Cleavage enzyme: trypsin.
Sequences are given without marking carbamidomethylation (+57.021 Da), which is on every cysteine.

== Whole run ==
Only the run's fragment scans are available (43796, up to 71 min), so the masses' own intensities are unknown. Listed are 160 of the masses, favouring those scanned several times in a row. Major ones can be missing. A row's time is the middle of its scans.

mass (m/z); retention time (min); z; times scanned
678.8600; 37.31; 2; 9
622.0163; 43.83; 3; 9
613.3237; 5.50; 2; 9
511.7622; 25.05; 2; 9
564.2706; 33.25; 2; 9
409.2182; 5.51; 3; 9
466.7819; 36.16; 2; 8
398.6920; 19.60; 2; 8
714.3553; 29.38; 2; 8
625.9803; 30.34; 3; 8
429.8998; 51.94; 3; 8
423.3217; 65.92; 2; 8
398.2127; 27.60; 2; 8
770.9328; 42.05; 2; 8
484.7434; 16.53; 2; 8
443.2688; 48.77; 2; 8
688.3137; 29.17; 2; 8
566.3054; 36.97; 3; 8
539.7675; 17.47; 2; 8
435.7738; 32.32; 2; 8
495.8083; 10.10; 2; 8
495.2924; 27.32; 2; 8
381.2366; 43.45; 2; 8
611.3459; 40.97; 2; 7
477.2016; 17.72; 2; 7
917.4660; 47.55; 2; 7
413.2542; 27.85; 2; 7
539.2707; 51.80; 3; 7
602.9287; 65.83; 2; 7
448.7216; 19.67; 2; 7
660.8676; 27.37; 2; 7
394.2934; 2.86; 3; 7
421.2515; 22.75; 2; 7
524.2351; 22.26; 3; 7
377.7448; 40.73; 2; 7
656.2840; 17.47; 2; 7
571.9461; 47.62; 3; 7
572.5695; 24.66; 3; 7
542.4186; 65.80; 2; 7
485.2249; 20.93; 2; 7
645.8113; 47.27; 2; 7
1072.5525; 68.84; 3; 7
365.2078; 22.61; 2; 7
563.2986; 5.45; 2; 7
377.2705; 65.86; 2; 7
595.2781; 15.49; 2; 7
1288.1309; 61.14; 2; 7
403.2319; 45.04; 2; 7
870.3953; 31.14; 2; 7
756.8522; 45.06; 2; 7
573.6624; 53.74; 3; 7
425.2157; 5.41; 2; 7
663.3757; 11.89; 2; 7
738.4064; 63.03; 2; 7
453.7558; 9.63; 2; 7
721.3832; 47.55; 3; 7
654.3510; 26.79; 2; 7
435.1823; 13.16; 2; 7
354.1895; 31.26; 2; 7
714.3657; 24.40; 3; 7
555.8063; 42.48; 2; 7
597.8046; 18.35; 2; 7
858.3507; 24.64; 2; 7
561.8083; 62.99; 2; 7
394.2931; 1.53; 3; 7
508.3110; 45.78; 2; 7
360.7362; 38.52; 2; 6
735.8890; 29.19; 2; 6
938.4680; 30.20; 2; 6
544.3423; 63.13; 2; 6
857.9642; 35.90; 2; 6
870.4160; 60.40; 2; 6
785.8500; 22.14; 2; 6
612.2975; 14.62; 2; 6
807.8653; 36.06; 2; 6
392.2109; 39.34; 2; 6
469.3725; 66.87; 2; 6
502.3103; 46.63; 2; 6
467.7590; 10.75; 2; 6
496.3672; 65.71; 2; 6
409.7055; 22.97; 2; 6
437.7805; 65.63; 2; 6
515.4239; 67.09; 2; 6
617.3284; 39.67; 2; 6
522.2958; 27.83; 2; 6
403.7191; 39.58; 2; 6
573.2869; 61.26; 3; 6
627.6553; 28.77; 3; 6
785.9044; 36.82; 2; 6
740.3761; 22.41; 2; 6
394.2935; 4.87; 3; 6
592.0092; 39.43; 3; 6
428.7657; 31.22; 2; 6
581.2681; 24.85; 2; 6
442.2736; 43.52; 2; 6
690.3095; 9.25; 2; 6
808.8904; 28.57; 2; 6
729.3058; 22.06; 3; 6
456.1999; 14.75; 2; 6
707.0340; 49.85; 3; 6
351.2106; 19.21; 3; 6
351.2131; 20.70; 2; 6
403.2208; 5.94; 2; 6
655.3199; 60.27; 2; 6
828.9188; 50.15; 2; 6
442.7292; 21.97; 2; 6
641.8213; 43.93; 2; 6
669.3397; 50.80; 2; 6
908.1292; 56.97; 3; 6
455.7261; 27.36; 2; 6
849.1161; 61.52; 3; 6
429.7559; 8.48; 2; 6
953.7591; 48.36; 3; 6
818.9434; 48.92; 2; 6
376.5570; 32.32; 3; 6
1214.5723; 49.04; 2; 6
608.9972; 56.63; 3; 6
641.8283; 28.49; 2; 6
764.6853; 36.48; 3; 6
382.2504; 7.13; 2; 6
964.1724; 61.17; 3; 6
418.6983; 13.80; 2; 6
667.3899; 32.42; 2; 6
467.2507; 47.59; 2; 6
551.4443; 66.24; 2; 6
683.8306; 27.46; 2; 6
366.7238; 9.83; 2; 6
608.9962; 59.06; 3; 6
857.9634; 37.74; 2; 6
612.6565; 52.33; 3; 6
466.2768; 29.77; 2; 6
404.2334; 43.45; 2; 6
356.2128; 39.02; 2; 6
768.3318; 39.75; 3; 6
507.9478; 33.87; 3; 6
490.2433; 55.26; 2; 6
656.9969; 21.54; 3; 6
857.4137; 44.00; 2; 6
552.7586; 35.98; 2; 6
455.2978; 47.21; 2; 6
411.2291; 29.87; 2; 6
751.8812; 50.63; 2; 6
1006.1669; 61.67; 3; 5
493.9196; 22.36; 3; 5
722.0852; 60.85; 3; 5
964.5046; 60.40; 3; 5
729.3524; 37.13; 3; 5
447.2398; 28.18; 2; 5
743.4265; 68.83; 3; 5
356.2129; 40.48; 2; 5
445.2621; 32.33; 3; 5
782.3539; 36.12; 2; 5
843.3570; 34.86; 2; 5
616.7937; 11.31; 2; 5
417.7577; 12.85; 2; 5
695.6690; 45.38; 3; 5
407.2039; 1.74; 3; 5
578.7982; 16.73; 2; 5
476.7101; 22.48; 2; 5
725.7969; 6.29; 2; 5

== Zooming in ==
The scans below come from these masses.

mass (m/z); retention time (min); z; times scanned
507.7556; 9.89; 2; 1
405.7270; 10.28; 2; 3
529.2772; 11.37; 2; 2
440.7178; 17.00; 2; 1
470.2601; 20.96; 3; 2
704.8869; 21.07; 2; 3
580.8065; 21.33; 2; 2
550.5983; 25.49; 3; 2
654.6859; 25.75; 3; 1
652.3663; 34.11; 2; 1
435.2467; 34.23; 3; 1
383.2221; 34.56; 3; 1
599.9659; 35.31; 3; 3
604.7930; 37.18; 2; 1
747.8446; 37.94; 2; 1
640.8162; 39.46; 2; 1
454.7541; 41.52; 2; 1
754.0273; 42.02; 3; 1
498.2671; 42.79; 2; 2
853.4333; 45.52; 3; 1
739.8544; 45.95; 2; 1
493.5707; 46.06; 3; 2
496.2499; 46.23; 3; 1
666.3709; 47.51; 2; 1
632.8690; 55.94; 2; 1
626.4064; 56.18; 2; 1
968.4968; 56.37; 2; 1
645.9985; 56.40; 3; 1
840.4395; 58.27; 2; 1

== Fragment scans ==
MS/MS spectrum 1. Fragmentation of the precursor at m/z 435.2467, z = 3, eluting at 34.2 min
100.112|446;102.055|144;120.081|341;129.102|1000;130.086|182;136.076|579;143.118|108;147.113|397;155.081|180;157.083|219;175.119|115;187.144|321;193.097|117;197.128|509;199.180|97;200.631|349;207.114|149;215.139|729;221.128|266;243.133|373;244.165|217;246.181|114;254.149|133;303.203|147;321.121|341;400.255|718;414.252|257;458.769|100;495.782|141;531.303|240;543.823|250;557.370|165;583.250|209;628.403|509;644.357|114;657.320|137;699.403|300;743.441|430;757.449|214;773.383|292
Peak identities: 129.102 y1-H2O | 215.139 a2 | 400.255 y4 | 136.076 imm. Y | 147.113 y1 | 243.133 b2 | 200.631 y4^2 | 699.403 y7 | 773.383 b7-H2O | 414.252 y8^2 | 531.303 y10^2 | 130.086 y1-NH3 | 155.081 internal-PG | 303.203 y3 | 102.055 a1 | 495.782 y9^2 | 254.149 internal-PGV | 246.181 y2
Call: ELAYKGQ(deam)IPGVK
Confidence in the match: 95%

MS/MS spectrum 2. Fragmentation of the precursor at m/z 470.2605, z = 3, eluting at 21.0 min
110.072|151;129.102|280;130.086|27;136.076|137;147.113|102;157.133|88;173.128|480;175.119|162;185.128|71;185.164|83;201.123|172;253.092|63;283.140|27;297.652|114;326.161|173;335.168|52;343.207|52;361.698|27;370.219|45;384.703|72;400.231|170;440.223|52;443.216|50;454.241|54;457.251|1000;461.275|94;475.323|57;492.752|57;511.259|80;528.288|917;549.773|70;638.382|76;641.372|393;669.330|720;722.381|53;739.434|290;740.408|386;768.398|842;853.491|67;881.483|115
Peak identities: 457.251 y5 | 528.288 y6 | 768.398 b8 | 669.330 b7 | 641.372 y7 | 740.408 a8 | 326.161 b7-H2O^2 | 400.231 y4 | 175.119 y1 | 881.483 b9 | 297.652 b6-H2O^2 | 157.133 internal-IA-CO | 511.259 b5 | 384.703 b8^2 | 185.128 internal-IA | 853.491 a9 | 454.241 b4 | 343.207 y3 | 440.223 y5-NH3 | 335.168 b7^2 | 283.140 internal-AGGP
Call: RAPEGTGVIAGGPAR
Confidence in the match: 99%

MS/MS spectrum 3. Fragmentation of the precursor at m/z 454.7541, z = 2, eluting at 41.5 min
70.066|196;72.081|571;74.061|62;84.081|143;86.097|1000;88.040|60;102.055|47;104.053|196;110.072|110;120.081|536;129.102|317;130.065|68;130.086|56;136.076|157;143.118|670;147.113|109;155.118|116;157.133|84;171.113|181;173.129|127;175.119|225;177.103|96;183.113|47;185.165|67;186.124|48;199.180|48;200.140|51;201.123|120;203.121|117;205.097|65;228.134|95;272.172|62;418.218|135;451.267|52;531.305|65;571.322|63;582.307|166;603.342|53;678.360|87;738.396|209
Peak identities: 86.097 imm. L/I | 143.118 a2 | 72.081 imm. V | 175.119 y1 | 738.396 y6 | 104.053 imm. M | 171.113 b2 | 582.307 y4 | 136.076 imm. Y | 228.134 b3 | 200.140 a3
Call: GLGVYMLR
Confidence in the match: 35%
Competing matches: GIGVMYIR 20%; another sequence or form 45%
The fragments do not clearly separate these candidates.

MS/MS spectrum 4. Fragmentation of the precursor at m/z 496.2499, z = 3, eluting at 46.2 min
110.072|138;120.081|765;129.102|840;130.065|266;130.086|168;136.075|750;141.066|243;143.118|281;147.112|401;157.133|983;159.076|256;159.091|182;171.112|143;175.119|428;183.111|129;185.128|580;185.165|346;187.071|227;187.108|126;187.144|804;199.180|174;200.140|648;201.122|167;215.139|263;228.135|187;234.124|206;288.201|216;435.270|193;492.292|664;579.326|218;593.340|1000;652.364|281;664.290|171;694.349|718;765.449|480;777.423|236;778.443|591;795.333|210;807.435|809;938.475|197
Peak identities: 593.340 y5 | 120.081 imm. F | 136.075 imm. Y | 492.292 y4 | 175.119 y1 | 159.076 a2 | 187.071 b2 | 288.201 y2 | 795.333 b7 | 938.475 y8 | 435.270 y3 | 664.290 b6
Call: ADYAKDMVTGFIR
Confidence in the match: 99%

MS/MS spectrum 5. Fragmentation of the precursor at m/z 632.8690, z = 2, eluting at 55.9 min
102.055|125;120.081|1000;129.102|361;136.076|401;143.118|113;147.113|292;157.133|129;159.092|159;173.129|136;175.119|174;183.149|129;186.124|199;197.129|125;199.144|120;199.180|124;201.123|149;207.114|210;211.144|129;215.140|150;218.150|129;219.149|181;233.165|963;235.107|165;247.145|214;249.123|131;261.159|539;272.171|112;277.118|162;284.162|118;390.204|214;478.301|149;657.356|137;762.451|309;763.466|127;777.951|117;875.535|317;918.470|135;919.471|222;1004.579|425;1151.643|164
Peak identities: 120.081 imm. F | 233.165 a2 | 261.159 b2 | 1004.579 y9 | 129.102 y1-H2O | 875.535 y8 | 762.451 y7 | 147.113 y1 | 390.204 b3 | 1151.643 y10 | 277.118 internal-FE | 201.123 y2-NH3 | 478.301 y4 | 249.123 internal-FE-CO | 218.150 y2 | 102.055 imm. E
Call: IFELGNIFIAK
Confidence in the match: 99%

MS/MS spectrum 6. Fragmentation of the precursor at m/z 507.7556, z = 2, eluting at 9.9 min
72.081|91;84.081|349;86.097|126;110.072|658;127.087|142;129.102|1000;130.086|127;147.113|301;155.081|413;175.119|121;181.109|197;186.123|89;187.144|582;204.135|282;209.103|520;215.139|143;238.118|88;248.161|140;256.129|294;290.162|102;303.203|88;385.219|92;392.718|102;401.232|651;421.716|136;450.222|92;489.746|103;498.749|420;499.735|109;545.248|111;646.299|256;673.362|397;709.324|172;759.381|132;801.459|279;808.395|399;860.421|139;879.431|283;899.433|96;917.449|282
Peak identities: 129.102 y1-H2O | 110.072 imm. H | 187.144 internal-TL-CO | 498.749 precursor-H2O^2 | 155.081 b2 | 84.081 imm. K-NH3 | 147.113 y1 | 256.129 b3 | 917.449 y8 | 646.299 y5 | 215.139 internal-TL | 127.087 a2 | 248.161 y2 | 860.421 y7 | 421.716 y7-H2O^2 | 759.381 y6 | 130.086 y1-NH3 | 86.097 imm. L/I | 545.248 y4 | 899.433 y8-H2O | 385.219 y3 | 450.222 y8-H2O^2 | 238.118 b3-H2O
Call: PGTLTCHTK
Confidence in the match: 99%

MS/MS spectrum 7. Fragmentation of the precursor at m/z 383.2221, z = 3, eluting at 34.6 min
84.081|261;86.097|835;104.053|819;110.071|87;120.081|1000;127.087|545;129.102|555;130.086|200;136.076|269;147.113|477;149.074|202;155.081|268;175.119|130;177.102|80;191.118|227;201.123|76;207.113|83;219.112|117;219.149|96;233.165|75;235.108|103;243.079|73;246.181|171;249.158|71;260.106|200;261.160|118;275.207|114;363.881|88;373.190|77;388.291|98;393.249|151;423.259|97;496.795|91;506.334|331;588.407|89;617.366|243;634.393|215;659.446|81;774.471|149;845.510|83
Peak identities: 120.081 imm. F | 86.097 imm. L/I | 129.102 y1-H2O | 127.087 a2 | 147.113 y1 | 155.081 b2 | 84.081 imm. K-NH3 | 191.118 internal-FA-CO | 130.086 y1-NH3 | 774.471 y7 | 219.112 internal-FA | 275.207 y2 | 388.291 y3 | 423.259 y8^2 | 496.795 y9^2 | 588.407 y5 | 363.881 y10^3 | 845.510 y8 | 659.446 y6 | 373.190 b4 | 201.123 internal-SL
Call: GPFADASLLKK at M+1
Confidence in the match: 99%

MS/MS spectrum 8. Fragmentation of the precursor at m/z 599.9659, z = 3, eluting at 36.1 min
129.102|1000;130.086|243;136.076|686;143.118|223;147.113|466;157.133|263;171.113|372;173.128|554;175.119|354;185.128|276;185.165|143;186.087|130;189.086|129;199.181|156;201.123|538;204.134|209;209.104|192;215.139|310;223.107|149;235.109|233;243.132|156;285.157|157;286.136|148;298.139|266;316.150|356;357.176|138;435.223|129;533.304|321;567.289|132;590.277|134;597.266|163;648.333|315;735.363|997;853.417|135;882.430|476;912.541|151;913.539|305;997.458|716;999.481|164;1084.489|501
Peak identities: 129.102 y1-H2O | 1084.489 y11-NH3 | 147.113 y1 | 171.113 b2 | 130.086 y1-NH3 | 143.118 a2 | 204.134 y2 | 357.176 b4
Call: LGADAVVAEGM(ox)EAGGHIGK
Confidence in the match: 60%
Competing matches: another sequence or form 40%

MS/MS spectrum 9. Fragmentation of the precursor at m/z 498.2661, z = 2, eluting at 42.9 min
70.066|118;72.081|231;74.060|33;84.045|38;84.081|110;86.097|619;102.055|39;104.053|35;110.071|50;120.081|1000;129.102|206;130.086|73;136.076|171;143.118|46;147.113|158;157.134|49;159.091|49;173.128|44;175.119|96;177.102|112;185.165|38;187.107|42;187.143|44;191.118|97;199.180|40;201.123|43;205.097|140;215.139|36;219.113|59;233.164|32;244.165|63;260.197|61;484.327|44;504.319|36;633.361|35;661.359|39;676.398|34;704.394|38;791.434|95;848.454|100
Peak identities: 120.081 imm. F | 86.097 imm. L/I | 129.102 y1-H2O | 147.113 y1 | 205.097 b2 | 177.102 a2 | 84.081 imm. K-NH3 | 848.454 y8 | 791.434 y7 | 130.086 y1-NH3 | 260.197 y2 | 102.055 imm. E | 84.045 imm. E-H2O | 704.394 y6 | 504.319 y4 | 633.361 y5 | 104.053 imm. M
Call: FGSAEMLLK
Confidence in the match: 99%

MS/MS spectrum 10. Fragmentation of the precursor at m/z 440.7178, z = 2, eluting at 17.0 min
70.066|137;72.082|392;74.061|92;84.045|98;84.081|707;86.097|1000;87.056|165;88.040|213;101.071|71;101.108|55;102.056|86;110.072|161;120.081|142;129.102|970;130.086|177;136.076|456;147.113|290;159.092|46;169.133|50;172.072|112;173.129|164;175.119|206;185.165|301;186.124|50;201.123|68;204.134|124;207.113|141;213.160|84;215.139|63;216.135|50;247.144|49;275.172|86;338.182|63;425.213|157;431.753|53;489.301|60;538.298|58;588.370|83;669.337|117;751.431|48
Peak identities: 86.097 imm. L/I | 136.076 imm. Y | 175.119 y1 | 87.056 a1 | 425.213 y3 | 172.072 b2 | 338.182 y2 | 538.298 y4
Call: NGGNLSYR
Confidence in the match: 85%
Competing matches: another sequence or form 15%

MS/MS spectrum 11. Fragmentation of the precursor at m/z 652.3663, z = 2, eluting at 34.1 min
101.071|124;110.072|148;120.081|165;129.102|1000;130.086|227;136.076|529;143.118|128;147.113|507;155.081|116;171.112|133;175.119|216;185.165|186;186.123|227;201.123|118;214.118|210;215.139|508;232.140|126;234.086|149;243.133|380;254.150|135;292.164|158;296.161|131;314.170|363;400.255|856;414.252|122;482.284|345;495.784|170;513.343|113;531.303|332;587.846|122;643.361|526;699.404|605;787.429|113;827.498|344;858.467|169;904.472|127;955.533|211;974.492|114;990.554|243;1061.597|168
Same neutral mass as scan 1, in a different charge state and at about the same time. Shared peaks include that scan's b2, y1, y4, y7, y8^2, y9^2 and y10^2.
Peak identities: 129.102 y1-H2O | 400.255 y4 | 699.404 y7 | 136.076 imm. Y | 643.361 precursor-H2O^2 | 215.139 a2 | 147.113 y1 | 243.133 b2 | 314.170 b3 | 827.498 y8 | 531.303 y10^2 | 990.554 y9 | 130.086 y1-NH3 | 186.123 internal-KG | 495.784 y9^2 | 1061.597 y10 | 292.164 internal-YK | 254.150 internal-PGV | 296.161 b3-H2O | 904.472 b8 | 587.846 y11^2 | 414.252 y8^2 | 155.081 internal-PG | 513.343 y5
Call: ELAYKGQ(deam)IPGVK
Confidence in the match: 95%

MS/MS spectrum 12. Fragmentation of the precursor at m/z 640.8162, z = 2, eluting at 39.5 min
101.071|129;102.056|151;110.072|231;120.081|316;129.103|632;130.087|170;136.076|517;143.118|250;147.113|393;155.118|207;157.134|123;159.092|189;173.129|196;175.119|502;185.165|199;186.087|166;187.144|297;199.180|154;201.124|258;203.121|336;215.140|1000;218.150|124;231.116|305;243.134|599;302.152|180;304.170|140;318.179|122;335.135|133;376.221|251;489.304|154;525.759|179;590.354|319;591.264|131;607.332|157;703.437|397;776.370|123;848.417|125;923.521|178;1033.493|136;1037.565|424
Peak identities: 175.119 y1 | 203.121 a2 | 120.081 imm. F | 231.116 b2 | 159.092 imm. W | 302.152 b3 | 525.759 y8^2 | 607.332 y4 | 102.056 imm. E | 1033.493 y8-NH3 | 776.370 y6-NH3
Call: VMAWADEFRR
Confidence in the match: 90%
Probable second peptide in the scan: LENGYLTISAAK, 2+, precursor 640.35. Ions: 147.113 y1 | 218.150 y2 | 243.134 b2 | 376.221 y4 | 489.304 y5 | 590.354 y6 | 703.437 y7 | 923.521 y9 | 1037.565 y10

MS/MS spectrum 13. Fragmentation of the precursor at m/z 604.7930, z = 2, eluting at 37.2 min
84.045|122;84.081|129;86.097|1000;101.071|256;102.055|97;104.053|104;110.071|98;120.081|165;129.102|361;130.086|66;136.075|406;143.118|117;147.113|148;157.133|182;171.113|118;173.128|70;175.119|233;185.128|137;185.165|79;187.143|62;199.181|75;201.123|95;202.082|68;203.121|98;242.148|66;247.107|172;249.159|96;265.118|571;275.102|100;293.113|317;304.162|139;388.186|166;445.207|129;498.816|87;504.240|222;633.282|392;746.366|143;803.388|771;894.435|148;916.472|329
Peak identities: 86.097 imm. L/I | 803.388 y7 | 265.118 a2 | 136.075 imm. Y | 633.282 y5 | 916.472 y8 | 293.113 b2 | 175.119 y1 | 504.240 y4 | 388.186 b3-H2O | 746.366 y6 | 304.162 y2 | 445.207 b4-H2O | 84.045 imm. E-H2O | 171.113 internal-LG | 143.118 internal-LG-CO | 275.102 b2-H2O | 102.055 a1
Call: EYLGLEAEER
Confidence in the match: 99%

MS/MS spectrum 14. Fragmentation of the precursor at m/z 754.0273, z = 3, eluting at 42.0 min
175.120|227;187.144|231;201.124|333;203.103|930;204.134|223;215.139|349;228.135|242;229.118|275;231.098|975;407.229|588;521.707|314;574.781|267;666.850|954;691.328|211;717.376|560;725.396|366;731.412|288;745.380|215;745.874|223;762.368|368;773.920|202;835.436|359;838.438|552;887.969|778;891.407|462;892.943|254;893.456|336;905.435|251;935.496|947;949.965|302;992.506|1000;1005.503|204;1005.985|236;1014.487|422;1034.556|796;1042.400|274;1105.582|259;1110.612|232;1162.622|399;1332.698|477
Peak identities: 231.098 b2 | 935.496 y8 | 203.103 a2 | 1034.556 y9 | 1014.487 y18^2 | 1162.622 y10 | 725.396 y13^2 | 835.436 y15^2 | 949.965 y17^2 | 731.412 y6 | 892.943 y16^2 | 1005.985 y18-NH3^2
Call: TEENDGYTSVQVGFGEIREK at M+2
Confidence in the match: 90%

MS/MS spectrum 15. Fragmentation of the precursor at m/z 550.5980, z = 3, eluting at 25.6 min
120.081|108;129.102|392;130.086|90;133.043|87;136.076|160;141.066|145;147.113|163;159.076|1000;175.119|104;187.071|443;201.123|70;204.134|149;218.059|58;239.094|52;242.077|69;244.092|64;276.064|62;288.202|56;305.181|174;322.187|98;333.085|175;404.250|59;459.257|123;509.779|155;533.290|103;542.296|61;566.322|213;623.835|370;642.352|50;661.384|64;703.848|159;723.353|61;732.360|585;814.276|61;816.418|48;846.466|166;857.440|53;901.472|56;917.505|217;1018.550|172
Peak identities: 159.076 a2 | 732.360 y14^2 | 187.071 b2 | 129.102 y1-H2O | 623.835 y12^2 | 917.505 y9 | 566.322 y11^2 | 333.085 internal-GCD | 305.181 y3 | 1018.550 y10 | 846.466 y8 | 147.113 y1 | 703.848 y13^2 | 509.779 y10^2 | 204.134 y2 | 459.257 y9^2 | 533.290 y5 | 130.086 y1-NH3 | 133.043 imm. C(cam) | 201.123 internal-VT | 244.092 b3 | 661.384 y6 | 276.064 internal-CD | 723.353 y14-H2O^2 | 404.250 y4 | 218.059 internal-GC
Call: DAGCDLTAGQKEVTGK
Confidence in the match: 99%

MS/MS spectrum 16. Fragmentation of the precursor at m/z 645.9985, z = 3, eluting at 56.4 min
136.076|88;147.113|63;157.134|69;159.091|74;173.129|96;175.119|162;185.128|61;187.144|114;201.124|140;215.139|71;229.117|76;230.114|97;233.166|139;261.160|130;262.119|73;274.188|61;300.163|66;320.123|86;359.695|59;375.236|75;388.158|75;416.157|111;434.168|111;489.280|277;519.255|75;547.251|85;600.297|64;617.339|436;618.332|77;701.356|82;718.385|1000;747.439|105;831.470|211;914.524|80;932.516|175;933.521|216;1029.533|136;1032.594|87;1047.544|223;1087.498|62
Peak identities: 718.385 y6 | 617.339 y5 | 489.280 y4 | 1047.544 y9 | 831.470 y7 | 932.516 y8 | 175.119 y1 | 201.124 internal-SL | 1029.533 y9-H2O | 187.144 internal-TL-CO | 416.157 b5-H2O | 434.168 b5 | 230.114 internal-TQ | 173.129 internal-SL-CO | 320.123 internal-FGD | 547.251 b6 | 701.356 y6-NH3 | 229.117 internal-DI | 375.236 y3 | 519.255 a6 | 262.119 b3 | 215.139 internal-TL | 157.134 internal-IA-CO | 1087.498 b12-H2O | 274.188 y2 | 185.128 internal-IA | 359.695 y6^2
Call: GGFGDIAASLDTLTQNTVR
Confidence in the match: 99%

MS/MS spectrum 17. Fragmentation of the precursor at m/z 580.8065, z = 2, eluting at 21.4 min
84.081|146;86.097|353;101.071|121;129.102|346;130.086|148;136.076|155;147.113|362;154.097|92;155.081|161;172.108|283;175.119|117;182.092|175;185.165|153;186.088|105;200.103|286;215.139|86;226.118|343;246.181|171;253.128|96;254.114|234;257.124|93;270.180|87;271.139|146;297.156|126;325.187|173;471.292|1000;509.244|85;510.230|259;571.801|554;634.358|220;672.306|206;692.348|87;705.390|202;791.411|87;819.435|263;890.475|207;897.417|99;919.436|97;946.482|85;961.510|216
Peak identities: 471.292 y4 | 571.801 precursor-H2O^2 | 147.113 y1 | 129.102 y1-H2O | 226.118 internal-PQ | 200.103 b2 | 172.108 a2 | 819.435 y7 | 510.230 b6-NH3 | 254.114 b3-NH3 | 634.358 y5 | 961.510 y9 | 890.475 y8 | 672.306 b7-H2O | 705.390 y6 | 182.092 b2-H2O | 325.187 internal-PQV | 246.181 y2 | 136.076 imm. Y | 130.086 y1-NH3 | 271.139 b3 | 84.081 imm. K-NH3 | 101.071 a1 | 186.088 internal-AN | 897.417 b9-H2O | 253.128 b3-H2O | 257.124 internal-AAN | 509.244 b6-H2O
Call: QAAANAYPQVK
Confidence in the match: 99%

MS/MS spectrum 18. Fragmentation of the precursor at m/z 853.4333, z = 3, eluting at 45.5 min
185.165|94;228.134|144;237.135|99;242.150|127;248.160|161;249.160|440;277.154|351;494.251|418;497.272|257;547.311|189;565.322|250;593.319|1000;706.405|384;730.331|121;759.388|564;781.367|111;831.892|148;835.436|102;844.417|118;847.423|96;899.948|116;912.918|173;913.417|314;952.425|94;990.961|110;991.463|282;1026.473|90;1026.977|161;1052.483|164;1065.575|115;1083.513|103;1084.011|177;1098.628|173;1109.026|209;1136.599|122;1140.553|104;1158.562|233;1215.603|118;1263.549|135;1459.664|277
Peak identities: 759.388 y7 | 1459.664 y13 | 1158.562 y21^2 | 1109.026 y20^2 | 547.311 y5 | 1098.628 b10 | 1052.483 y19^2 | 248.160 y2 | 1263.549 y11 | 730.331 y13^2 | 899.948 b16^2 | 237.135 y4-NH3^2 | 847.423 precursor-NH3^3 | 952.425 y17^2
Call: KLVLSLGYSHPVEMEDPDGIETK at M+1
Confidence in the match: 90%

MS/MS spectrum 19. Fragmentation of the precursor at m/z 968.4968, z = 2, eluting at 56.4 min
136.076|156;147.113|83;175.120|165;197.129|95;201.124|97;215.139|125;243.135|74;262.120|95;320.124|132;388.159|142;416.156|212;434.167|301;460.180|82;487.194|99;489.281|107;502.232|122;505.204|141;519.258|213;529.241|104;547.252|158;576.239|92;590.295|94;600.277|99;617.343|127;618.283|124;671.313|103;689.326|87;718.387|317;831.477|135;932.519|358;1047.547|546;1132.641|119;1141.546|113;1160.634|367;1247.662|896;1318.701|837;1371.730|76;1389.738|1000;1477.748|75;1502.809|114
The same neutral mass as scan 16, in a different charge state and at about the same time. Shared peaks include that scan's b6, y1, y4, y5, y6, y7, y8 and y9.
Peak identities: 1389.738 y13 | 1247.662 y11 | 1318.701 y12 | 1047.547 y9 | 1160.634 y10 | 932.519 y8 | 718.387 y6 | 434.167 b5 | 519.258 a6 | 416.156 b5-H2O | 175.120 y1 | 547.252 b6 | 831.477 y7 | 320.124 internal-FGD | 617.343 y5 | 215.139 internal-TL | 618.283 b7 | 1502.809 y14 | 489.281 y4 | 529.241 b6-H2O | 671.313 b8-H2O | 600.277 b7-H2O | 201.124 internal-SL | 197.129 internal-TL-H2O | 262.120 b3 | 590.295 a7 | 689.326 b8 | 1371.730 y13-H2O
Call: GGFGDIAASLDTLTQNTVR
Confidence in the match: 99%

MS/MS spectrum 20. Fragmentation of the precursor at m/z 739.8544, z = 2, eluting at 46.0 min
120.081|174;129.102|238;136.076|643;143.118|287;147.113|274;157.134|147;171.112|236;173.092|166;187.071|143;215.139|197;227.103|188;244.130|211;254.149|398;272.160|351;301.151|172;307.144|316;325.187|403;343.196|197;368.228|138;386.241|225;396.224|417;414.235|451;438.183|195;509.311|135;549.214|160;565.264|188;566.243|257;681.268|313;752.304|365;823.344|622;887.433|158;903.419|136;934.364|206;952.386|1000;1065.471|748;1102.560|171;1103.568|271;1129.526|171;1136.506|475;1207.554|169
Peak identities: 952.386 y8 | 1065.471 y9 | 823.344 y7 | 1136.506 y10 | 414.235 b5 | 396.224 b5-H2O | 325.187 b4-H2O | 254.149 b3-H2O | 752.304 y6 | 272.160 b3 | 307.144 y2 | 681.268 y5 | 143.118 a2 | 147.113 y1 | 566.243 y4 | 129.102 y1-H2O | 171.112 b2 | 386.241 a5 | 244.130 internal-TAA | 343.196 b4 | 215.139 internal-LT | 438.183 y3 | 1207.554 y11 | 173.092 internal-TA | 549.214 y4-NH3 | 187.071 internal-AD | 509.311 b6-H2O
Call: GLTAAIEAADQMCK
Confidence in the match: 99%

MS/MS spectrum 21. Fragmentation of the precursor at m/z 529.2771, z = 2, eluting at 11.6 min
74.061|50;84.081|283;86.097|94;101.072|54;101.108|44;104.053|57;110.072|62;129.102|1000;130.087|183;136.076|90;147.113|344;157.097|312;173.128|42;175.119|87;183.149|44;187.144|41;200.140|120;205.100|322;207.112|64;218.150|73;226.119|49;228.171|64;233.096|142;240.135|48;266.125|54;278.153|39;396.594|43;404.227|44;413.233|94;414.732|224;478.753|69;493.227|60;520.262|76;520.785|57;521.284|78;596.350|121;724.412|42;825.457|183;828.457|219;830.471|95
Peak identities: 129.102 y1-H2O | 147.113 y1 | 205.100 a2 | 84.081 imm. K-NH3 | 825.457 y7 | 130.087 y1-NH3 | 233.096 b2 | 596.350 y5 | 200.140 y2-H2O | 86.097 imm. L/I | 413.233 y7^2 | 218.150 y2 | 478.753 y8^2 | 110.072 imm. H | 104.053 imm. M | 101.072 imm. Q | 74.061 a1 | 404.227 y7-H2O^2 | 101.108 imm. K | 724.412 y6
Call: TMTQHQLAK
Confidence in the match: 98%

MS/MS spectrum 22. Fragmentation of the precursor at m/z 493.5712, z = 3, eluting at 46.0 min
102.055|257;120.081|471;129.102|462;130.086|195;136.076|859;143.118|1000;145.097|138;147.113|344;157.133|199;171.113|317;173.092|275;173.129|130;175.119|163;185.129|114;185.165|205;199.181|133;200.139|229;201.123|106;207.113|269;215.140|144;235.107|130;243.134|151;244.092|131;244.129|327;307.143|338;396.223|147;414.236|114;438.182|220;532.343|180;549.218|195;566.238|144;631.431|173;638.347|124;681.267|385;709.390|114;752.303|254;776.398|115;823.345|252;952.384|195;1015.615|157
The same neutral mass as scan 20, in a different charge state and at about the same time. The peaks in common include scan 20's y1, y2, y3, y4, y5, y6, y7 and y8.
Peak identities: 143.118 a2 | 129.102 y1-H2O | 681.267 y5 | 147.113 y1 | 307.143 y2 | 244.129 internal-TAA | 171.113 b2 | 173.092 internal-TA | 102.055 imm. E | 752.303 y6 | 823.345 y7 | 438.182 y3 | 157.133 internal-AI-CO | 130.086 y1-NH3 | 952.384 y8 | 549.218 y4-NH3 | 243.134 internal-IE | 396.223 b5-H2O | 566.238 y4 | 215.140 internal-LT | 145.097 internal-TA-CO | 244.092 internal-DQ | 638.347 b7-H2O | 185.129 internal-AI | 414.236 b5 | 709.390 b8-H2O
Call: GLTAAIEAADQMCK
Confidence in the match: 99%

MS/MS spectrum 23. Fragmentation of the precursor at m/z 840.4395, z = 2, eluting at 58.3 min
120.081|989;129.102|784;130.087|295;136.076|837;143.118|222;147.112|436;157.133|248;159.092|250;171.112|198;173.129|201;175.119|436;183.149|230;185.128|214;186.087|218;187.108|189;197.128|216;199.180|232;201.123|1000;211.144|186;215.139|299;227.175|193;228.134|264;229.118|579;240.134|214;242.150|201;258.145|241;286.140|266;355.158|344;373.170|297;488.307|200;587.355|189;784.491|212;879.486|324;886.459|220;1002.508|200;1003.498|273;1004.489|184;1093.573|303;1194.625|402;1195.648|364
Peak identities: 201.123 a2 | 136.076 imm. Y | 129.102 y1-H2O | 229.118 b2 | 147.112 y1 | 1194.625 y10 | 355.158 b4-H2O | 879.486 y7 | 1093.573 y9 | 215.139 internal-LT | 373.170 b4 | 130.087 y1-NH3 | 286.140 b3 | 258.145 a3 | 143.118 internal-LG-CO | 197.128 internal-LT-H2O | 488.307 y4 | 171.112 internal-LG
Call: DLGSLTDVYEVVLEK
Confidence in the match: 99%

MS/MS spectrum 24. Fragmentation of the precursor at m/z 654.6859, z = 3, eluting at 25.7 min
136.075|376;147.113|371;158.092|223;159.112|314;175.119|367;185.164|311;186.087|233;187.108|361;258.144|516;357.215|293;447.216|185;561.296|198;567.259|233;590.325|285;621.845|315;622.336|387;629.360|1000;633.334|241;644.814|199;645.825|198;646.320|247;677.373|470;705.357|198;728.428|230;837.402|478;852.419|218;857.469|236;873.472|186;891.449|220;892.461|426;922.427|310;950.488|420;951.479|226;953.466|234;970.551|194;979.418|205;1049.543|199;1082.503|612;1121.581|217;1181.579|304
Peak identities: 629.360 y6 | 258.144 y5-NH3^2 | 147.113 y1 | 357.215 y3-NH3 | 857.469 y8 | 186.087 b2 | 728.428 y7 | 158.092 a2 | 970.551 y9 | 447.216 b8^2
Call: NANQAKHEVLEVPASNIK
Confidence in the match: 90%

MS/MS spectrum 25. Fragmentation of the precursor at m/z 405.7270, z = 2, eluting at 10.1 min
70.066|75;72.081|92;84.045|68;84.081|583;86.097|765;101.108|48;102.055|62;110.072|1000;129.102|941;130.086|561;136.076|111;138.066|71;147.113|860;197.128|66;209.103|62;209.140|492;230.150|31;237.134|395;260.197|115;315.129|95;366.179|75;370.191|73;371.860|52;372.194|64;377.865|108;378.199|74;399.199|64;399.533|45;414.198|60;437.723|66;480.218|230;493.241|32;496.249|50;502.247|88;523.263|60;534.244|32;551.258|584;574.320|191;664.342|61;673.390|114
Peak identities: 110.072 imm. H | 129.102 y1-H2O | 147.113 y1 | 86.097 imm. L/I | 551.258 b5 | 84.081 imm. K-NH3 | 130.086 y1-NH3 | 209.140 a2 | 237.134 b2 | 480.218 b4 | 574.320 y5 | 260.197 y2 | 673.390 y6 | 315.129 internal-ENA | 72.081 imm. V | 366.179 b3 | 84.045 imm. E-H2O | 102.055 imm. E | 664.342 b6 | 414.198 internal-VENA | 523.263 a5 | 101.108 imm. K
Call: HVENALK
Confidence in the match: 99%

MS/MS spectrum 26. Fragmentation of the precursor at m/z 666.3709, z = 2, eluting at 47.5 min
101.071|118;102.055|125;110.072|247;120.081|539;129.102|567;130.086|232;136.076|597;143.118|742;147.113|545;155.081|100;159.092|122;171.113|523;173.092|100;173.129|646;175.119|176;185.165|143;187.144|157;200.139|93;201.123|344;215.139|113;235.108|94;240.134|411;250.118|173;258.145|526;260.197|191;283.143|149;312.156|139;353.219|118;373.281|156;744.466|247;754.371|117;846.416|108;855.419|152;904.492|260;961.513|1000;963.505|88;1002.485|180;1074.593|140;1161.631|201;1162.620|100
Peak identities: 961.513 y9 | 143.118 a2 | 173.129 internal-IS-CO | 129.102 y1-H2O | 147.113 y1 | 258.145 b3 | 171.113 b2 | 240.134 b3-H2O | 201.123 internal-IS | 904.492 y8 | 744.466 y7 | 130.086 y1-NH3 | 1161.631 y11 | 260.197 y2 | 373.281 y3 | 1074.593 y10 | 353.219 b4-H2O
Call: GISLGCGNSILIK
Confidence in the match: 99%

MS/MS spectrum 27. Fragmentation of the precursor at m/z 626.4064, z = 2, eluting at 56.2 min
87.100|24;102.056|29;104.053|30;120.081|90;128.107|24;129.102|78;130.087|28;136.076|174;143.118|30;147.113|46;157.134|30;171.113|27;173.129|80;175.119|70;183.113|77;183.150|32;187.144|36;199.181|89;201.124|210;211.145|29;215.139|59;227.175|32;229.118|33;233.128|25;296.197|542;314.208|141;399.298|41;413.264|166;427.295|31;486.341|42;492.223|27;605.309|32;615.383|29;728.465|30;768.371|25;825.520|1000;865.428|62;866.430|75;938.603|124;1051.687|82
Peak identities: 825.520 y7 | 296.197 b3-H2O | 201.124 b2 | 413.264 y7^2 | 314.208 b3 | 938.603 y8 | 199.181 internal-II-CO | 1051.687 y9 | 173.129 a2 | 183.113 b2-H2O | 175.119 y1 | 215.139 internal-TI | 486.341 y4 | 399.298 a4 | 187.144 internal-TI-CO | 229.118 internal-EV | 183.150 internal-IP-CO | 227.175 internal-II | 427.295 b4 | 728.465 y6 | 102.056 imm. E | 211.145 internal-IP | 615.383 y5
Call: VTIIPLEVVLR
Confidence in the match: 99%

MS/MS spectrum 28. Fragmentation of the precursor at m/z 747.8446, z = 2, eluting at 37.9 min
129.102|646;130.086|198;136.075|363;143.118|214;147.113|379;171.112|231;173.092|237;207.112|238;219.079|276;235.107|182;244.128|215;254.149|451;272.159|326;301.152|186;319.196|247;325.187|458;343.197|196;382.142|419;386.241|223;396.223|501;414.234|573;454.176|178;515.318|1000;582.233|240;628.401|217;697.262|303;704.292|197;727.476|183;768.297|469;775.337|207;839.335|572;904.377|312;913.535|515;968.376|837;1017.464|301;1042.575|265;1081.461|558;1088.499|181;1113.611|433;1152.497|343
Compared with scan 20, this peptide measures about 15.98 Da heavier. Shared peaks include that scan's b2, b3, b4, b5 and y1. Shifted by that mass: scan 20's y4 to 582.233, y5 to 697.262, y6 to 768.297, y7 to 839.335, y8 to 968.376.
Peak identities: 968.376 y8 | 129.102 y1-H2O | 414.234 b5 | 839.335 y7 | 1081.461 y9 | 396.223 b5-H2O | 768.297 y6 | 325.187 b4-H2O | 254.149 b3-H2O | 147.113 y1 | 1152.497 y10 | 272.159 b3 | 904.377 y8-CH4SO | 697.262 y5 | 1017.464 y9-CH4SO | 582.233 y4 | 173.092 internal-TA | 171.112 b2 | 386.241 a5 | 244.128 internal-TAA | 143.118 a2 | 775.337 y7-CH4SO | 130.086 y1-NH3 | 343.197 b4 | 1088.499 y10-CH4SO | 454.176 y3
Call: GLTAAIEAADQM(ox)CK
Confidence in the match: 90%

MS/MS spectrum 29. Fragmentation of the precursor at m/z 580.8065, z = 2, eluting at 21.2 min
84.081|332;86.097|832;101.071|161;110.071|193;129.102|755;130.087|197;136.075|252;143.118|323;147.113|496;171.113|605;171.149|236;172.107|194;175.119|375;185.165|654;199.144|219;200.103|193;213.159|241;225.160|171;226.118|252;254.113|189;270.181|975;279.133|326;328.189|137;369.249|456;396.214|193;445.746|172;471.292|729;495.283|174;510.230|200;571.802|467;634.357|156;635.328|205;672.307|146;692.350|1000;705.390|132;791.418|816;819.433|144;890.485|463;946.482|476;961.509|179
The same precursor as scan 17 and at about the same time. The peaks in common include that scan's b2, y1, y4, y5, y6, y7, y8 and y9.
Peak identities: 129.102 y1-H2O | 471.292 y4 | 147.113 y1 | 571.802 precursor-H2O^2 | 890.485 y8 | 84.081 imm. K-NH3 | 136.075 imm. Y | 510.230 b6-NH3 | 130.087 y1-NH3 | 172.107 a2 | 200.103 b2 | 254.113 b3-NH3 | 961.509 y9 | 445.746 y8^2 | 101.071 a1 | 634.357 y5 | 672.307 b7-H2O | 819.433 y7 | 705.390 y6
Call: QAAANAYPQVK
Confidence in the match: 99%

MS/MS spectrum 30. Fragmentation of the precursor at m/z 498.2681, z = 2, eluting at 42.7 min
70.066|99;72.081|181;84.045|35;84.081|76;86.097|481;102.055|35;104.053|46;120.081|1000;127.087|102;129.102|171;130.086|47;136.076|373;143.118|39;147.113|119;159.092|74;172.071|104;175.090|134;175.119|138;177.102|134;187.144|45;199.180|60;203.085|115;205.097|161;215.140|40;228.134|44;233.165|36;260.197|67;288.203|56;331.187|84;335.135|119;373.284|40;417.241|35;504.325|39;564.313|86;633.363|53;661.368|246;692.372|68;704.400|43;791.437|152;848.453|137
The same precursor as scan 9 and at about the same time. Recurring here: scan 9's b2, y1, y2, y4, y5, y6, y7 and y8.
Peak identities: 120.081 imm. F | 86.097 imm. L/I | 129.102 y1-H2O | 205.097 b2 | 791.437 y7 | 848.453 y8 | 177.102 a2 | 147.113 y1 | 84.081 imm. K-NH3 | 260.197 y2 | 633.363 y5 | 130.086 y1-NH3 | 104.053 imm. M | 704.400 y6 | 373.284 y3 | 504.325 y4 | 84.045 imm. E-H2O | 102.055 imm. E
Call: FGSAEMLLK
Confidence in the match: 90%

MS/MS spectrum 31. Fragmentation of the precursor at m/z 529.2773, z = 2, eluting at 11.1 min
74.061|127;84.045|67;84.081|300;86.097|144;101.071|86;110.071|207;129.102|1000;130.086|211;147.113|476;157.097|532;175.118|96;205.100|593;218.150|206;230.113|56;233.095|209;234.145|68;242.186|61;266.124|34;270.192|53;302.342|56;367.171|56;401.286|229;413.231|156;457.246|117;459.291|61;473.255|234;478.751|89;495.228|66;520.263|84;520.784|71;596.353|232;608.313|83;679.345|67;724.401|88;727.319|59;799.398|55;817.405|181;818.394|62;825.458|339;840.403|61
The same precursor as scan 21. Shared peaks include that scan's b2, y1, y2, y5, y6, y7, y7^2 and y8^2.
Peak identities: 129.102 y1-H2O | 205.100 a2 | 147.113 y1 | 825.458 y7 | 84.081 imm. K-NH3 | 596.353 y5 | 130.086 y1-NH3 | 233.095 b2 | 110.071 imm. H | 218.150 y2 | 413.231 y7^2 | 86.097 imm. L/I | 74.061 a1 | 478.751 y8^2 | 724.401 y6 | 101.071 imm. Q | 84.045 imm. Q-NH3 | 495.228 internal-TQHQ | 459.291 y4 | 840.403 b7 | 727.319 b6 | 230.113 internal-TQ | 367.171 internal-TQH | 266.124 internal-QH
Call: TMTQHQLAK
Confidence in the match: 98%

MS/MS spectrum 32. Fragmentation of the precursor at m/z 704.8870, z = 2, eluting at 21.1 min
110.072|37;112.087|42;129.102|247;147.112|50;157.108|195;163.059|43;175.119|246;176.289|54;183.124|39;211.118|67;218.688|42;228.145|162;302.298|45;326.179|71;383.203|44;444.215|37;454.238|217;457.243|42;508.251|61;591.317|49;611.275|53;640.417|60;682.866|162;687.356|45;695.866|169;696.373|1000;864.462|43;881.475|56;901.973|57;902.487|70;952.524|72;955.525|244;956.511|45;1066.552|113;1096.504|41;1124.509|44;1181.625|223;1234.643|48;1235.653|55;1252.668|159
The same neutral mass as scan 2, in a different charge state and at about the same time. Shared peaks include scan 2's b4, b9, y1 and y5.
Peak identities: 696.373 precursor-NH3^2 | 175.119 y1 | 955.525 y11 | 1181.625 y13 | 454.238 b4 | 157.108 y1-H2O | 228.145 b2 | 1252.668 y14 | 1066.552 b12 | 952.524 b10 | 326.179 y3-NH3 | 211.118 b2-NH3 | 881.475 b9 | 1235.653 y14-NH3 | 591.317 y13^2 | 1234.643 b14 | 383.203 y4-NH3 | 864.462 b9-NH3 | 112.087 imm. R-NH3 | 457.243 y5
Call: RAPEGTGVIAGGPAR
Confidence in the match: 99%

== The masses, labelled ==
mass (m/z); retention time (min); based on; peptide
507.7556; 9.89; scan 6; PGTLTCHTK
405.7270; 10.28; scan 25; HVENALK
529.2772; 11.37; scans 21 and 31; TMTQHQLAK
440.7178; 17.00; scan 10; NGGNLSYR
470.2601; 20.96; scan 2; RAPEGTGVIAGGPAR
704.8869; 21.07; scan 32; RAPEGTGVIAGGPAR
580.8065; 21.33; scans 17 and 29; QAAANAYPQVK
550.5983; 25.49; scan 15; DAGCDLTAGQKEVTGK
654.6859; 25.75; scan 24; NANQAKHEVLEVPASNIK
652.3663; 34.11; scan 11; ELAYKGQ(deam)IPGVK
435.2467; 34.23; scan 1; ELAYKGQ(deam)IPGVK
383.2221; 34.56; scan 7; GPFADASLLKK at M+1
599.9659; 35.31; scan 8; LGADAVVAEGM(ox)EAGGHIGK (uncertain)
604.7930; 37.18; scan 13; EYLGLEAEER
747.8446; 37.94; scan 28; GLTAAIEAADQM(ox)CK
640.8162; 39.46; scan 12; VMAWADEFRR
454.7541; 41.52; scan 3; GLGVYMLR (only a guess)
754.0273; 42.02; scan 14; TEENDGYTSVQVGFGEIREK at M+2
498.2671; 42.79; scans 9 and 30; FGSAEMLLK
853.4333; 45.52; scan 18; KLVLSLGYSHPVEMEDPDGIETK at M+1
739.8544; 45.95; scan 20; GLTAAIEAADQMCK
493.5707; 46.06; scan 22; GLTAAIEAADQMCK
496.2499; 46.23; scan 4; ADYAKDMVTGFIR
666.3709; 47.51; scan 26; GISLGCGNSILIK
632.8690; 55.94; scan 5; IFELGNIFIAK
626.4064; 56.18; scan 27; VTIIPLEVVLR
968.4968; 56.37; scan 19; GGFGDIAASLDTLTQNTVR
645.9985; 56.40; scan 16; GGFGDIAASLDTLTQNTVR
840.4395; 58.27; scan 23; DLGSLTDVYEVVLEK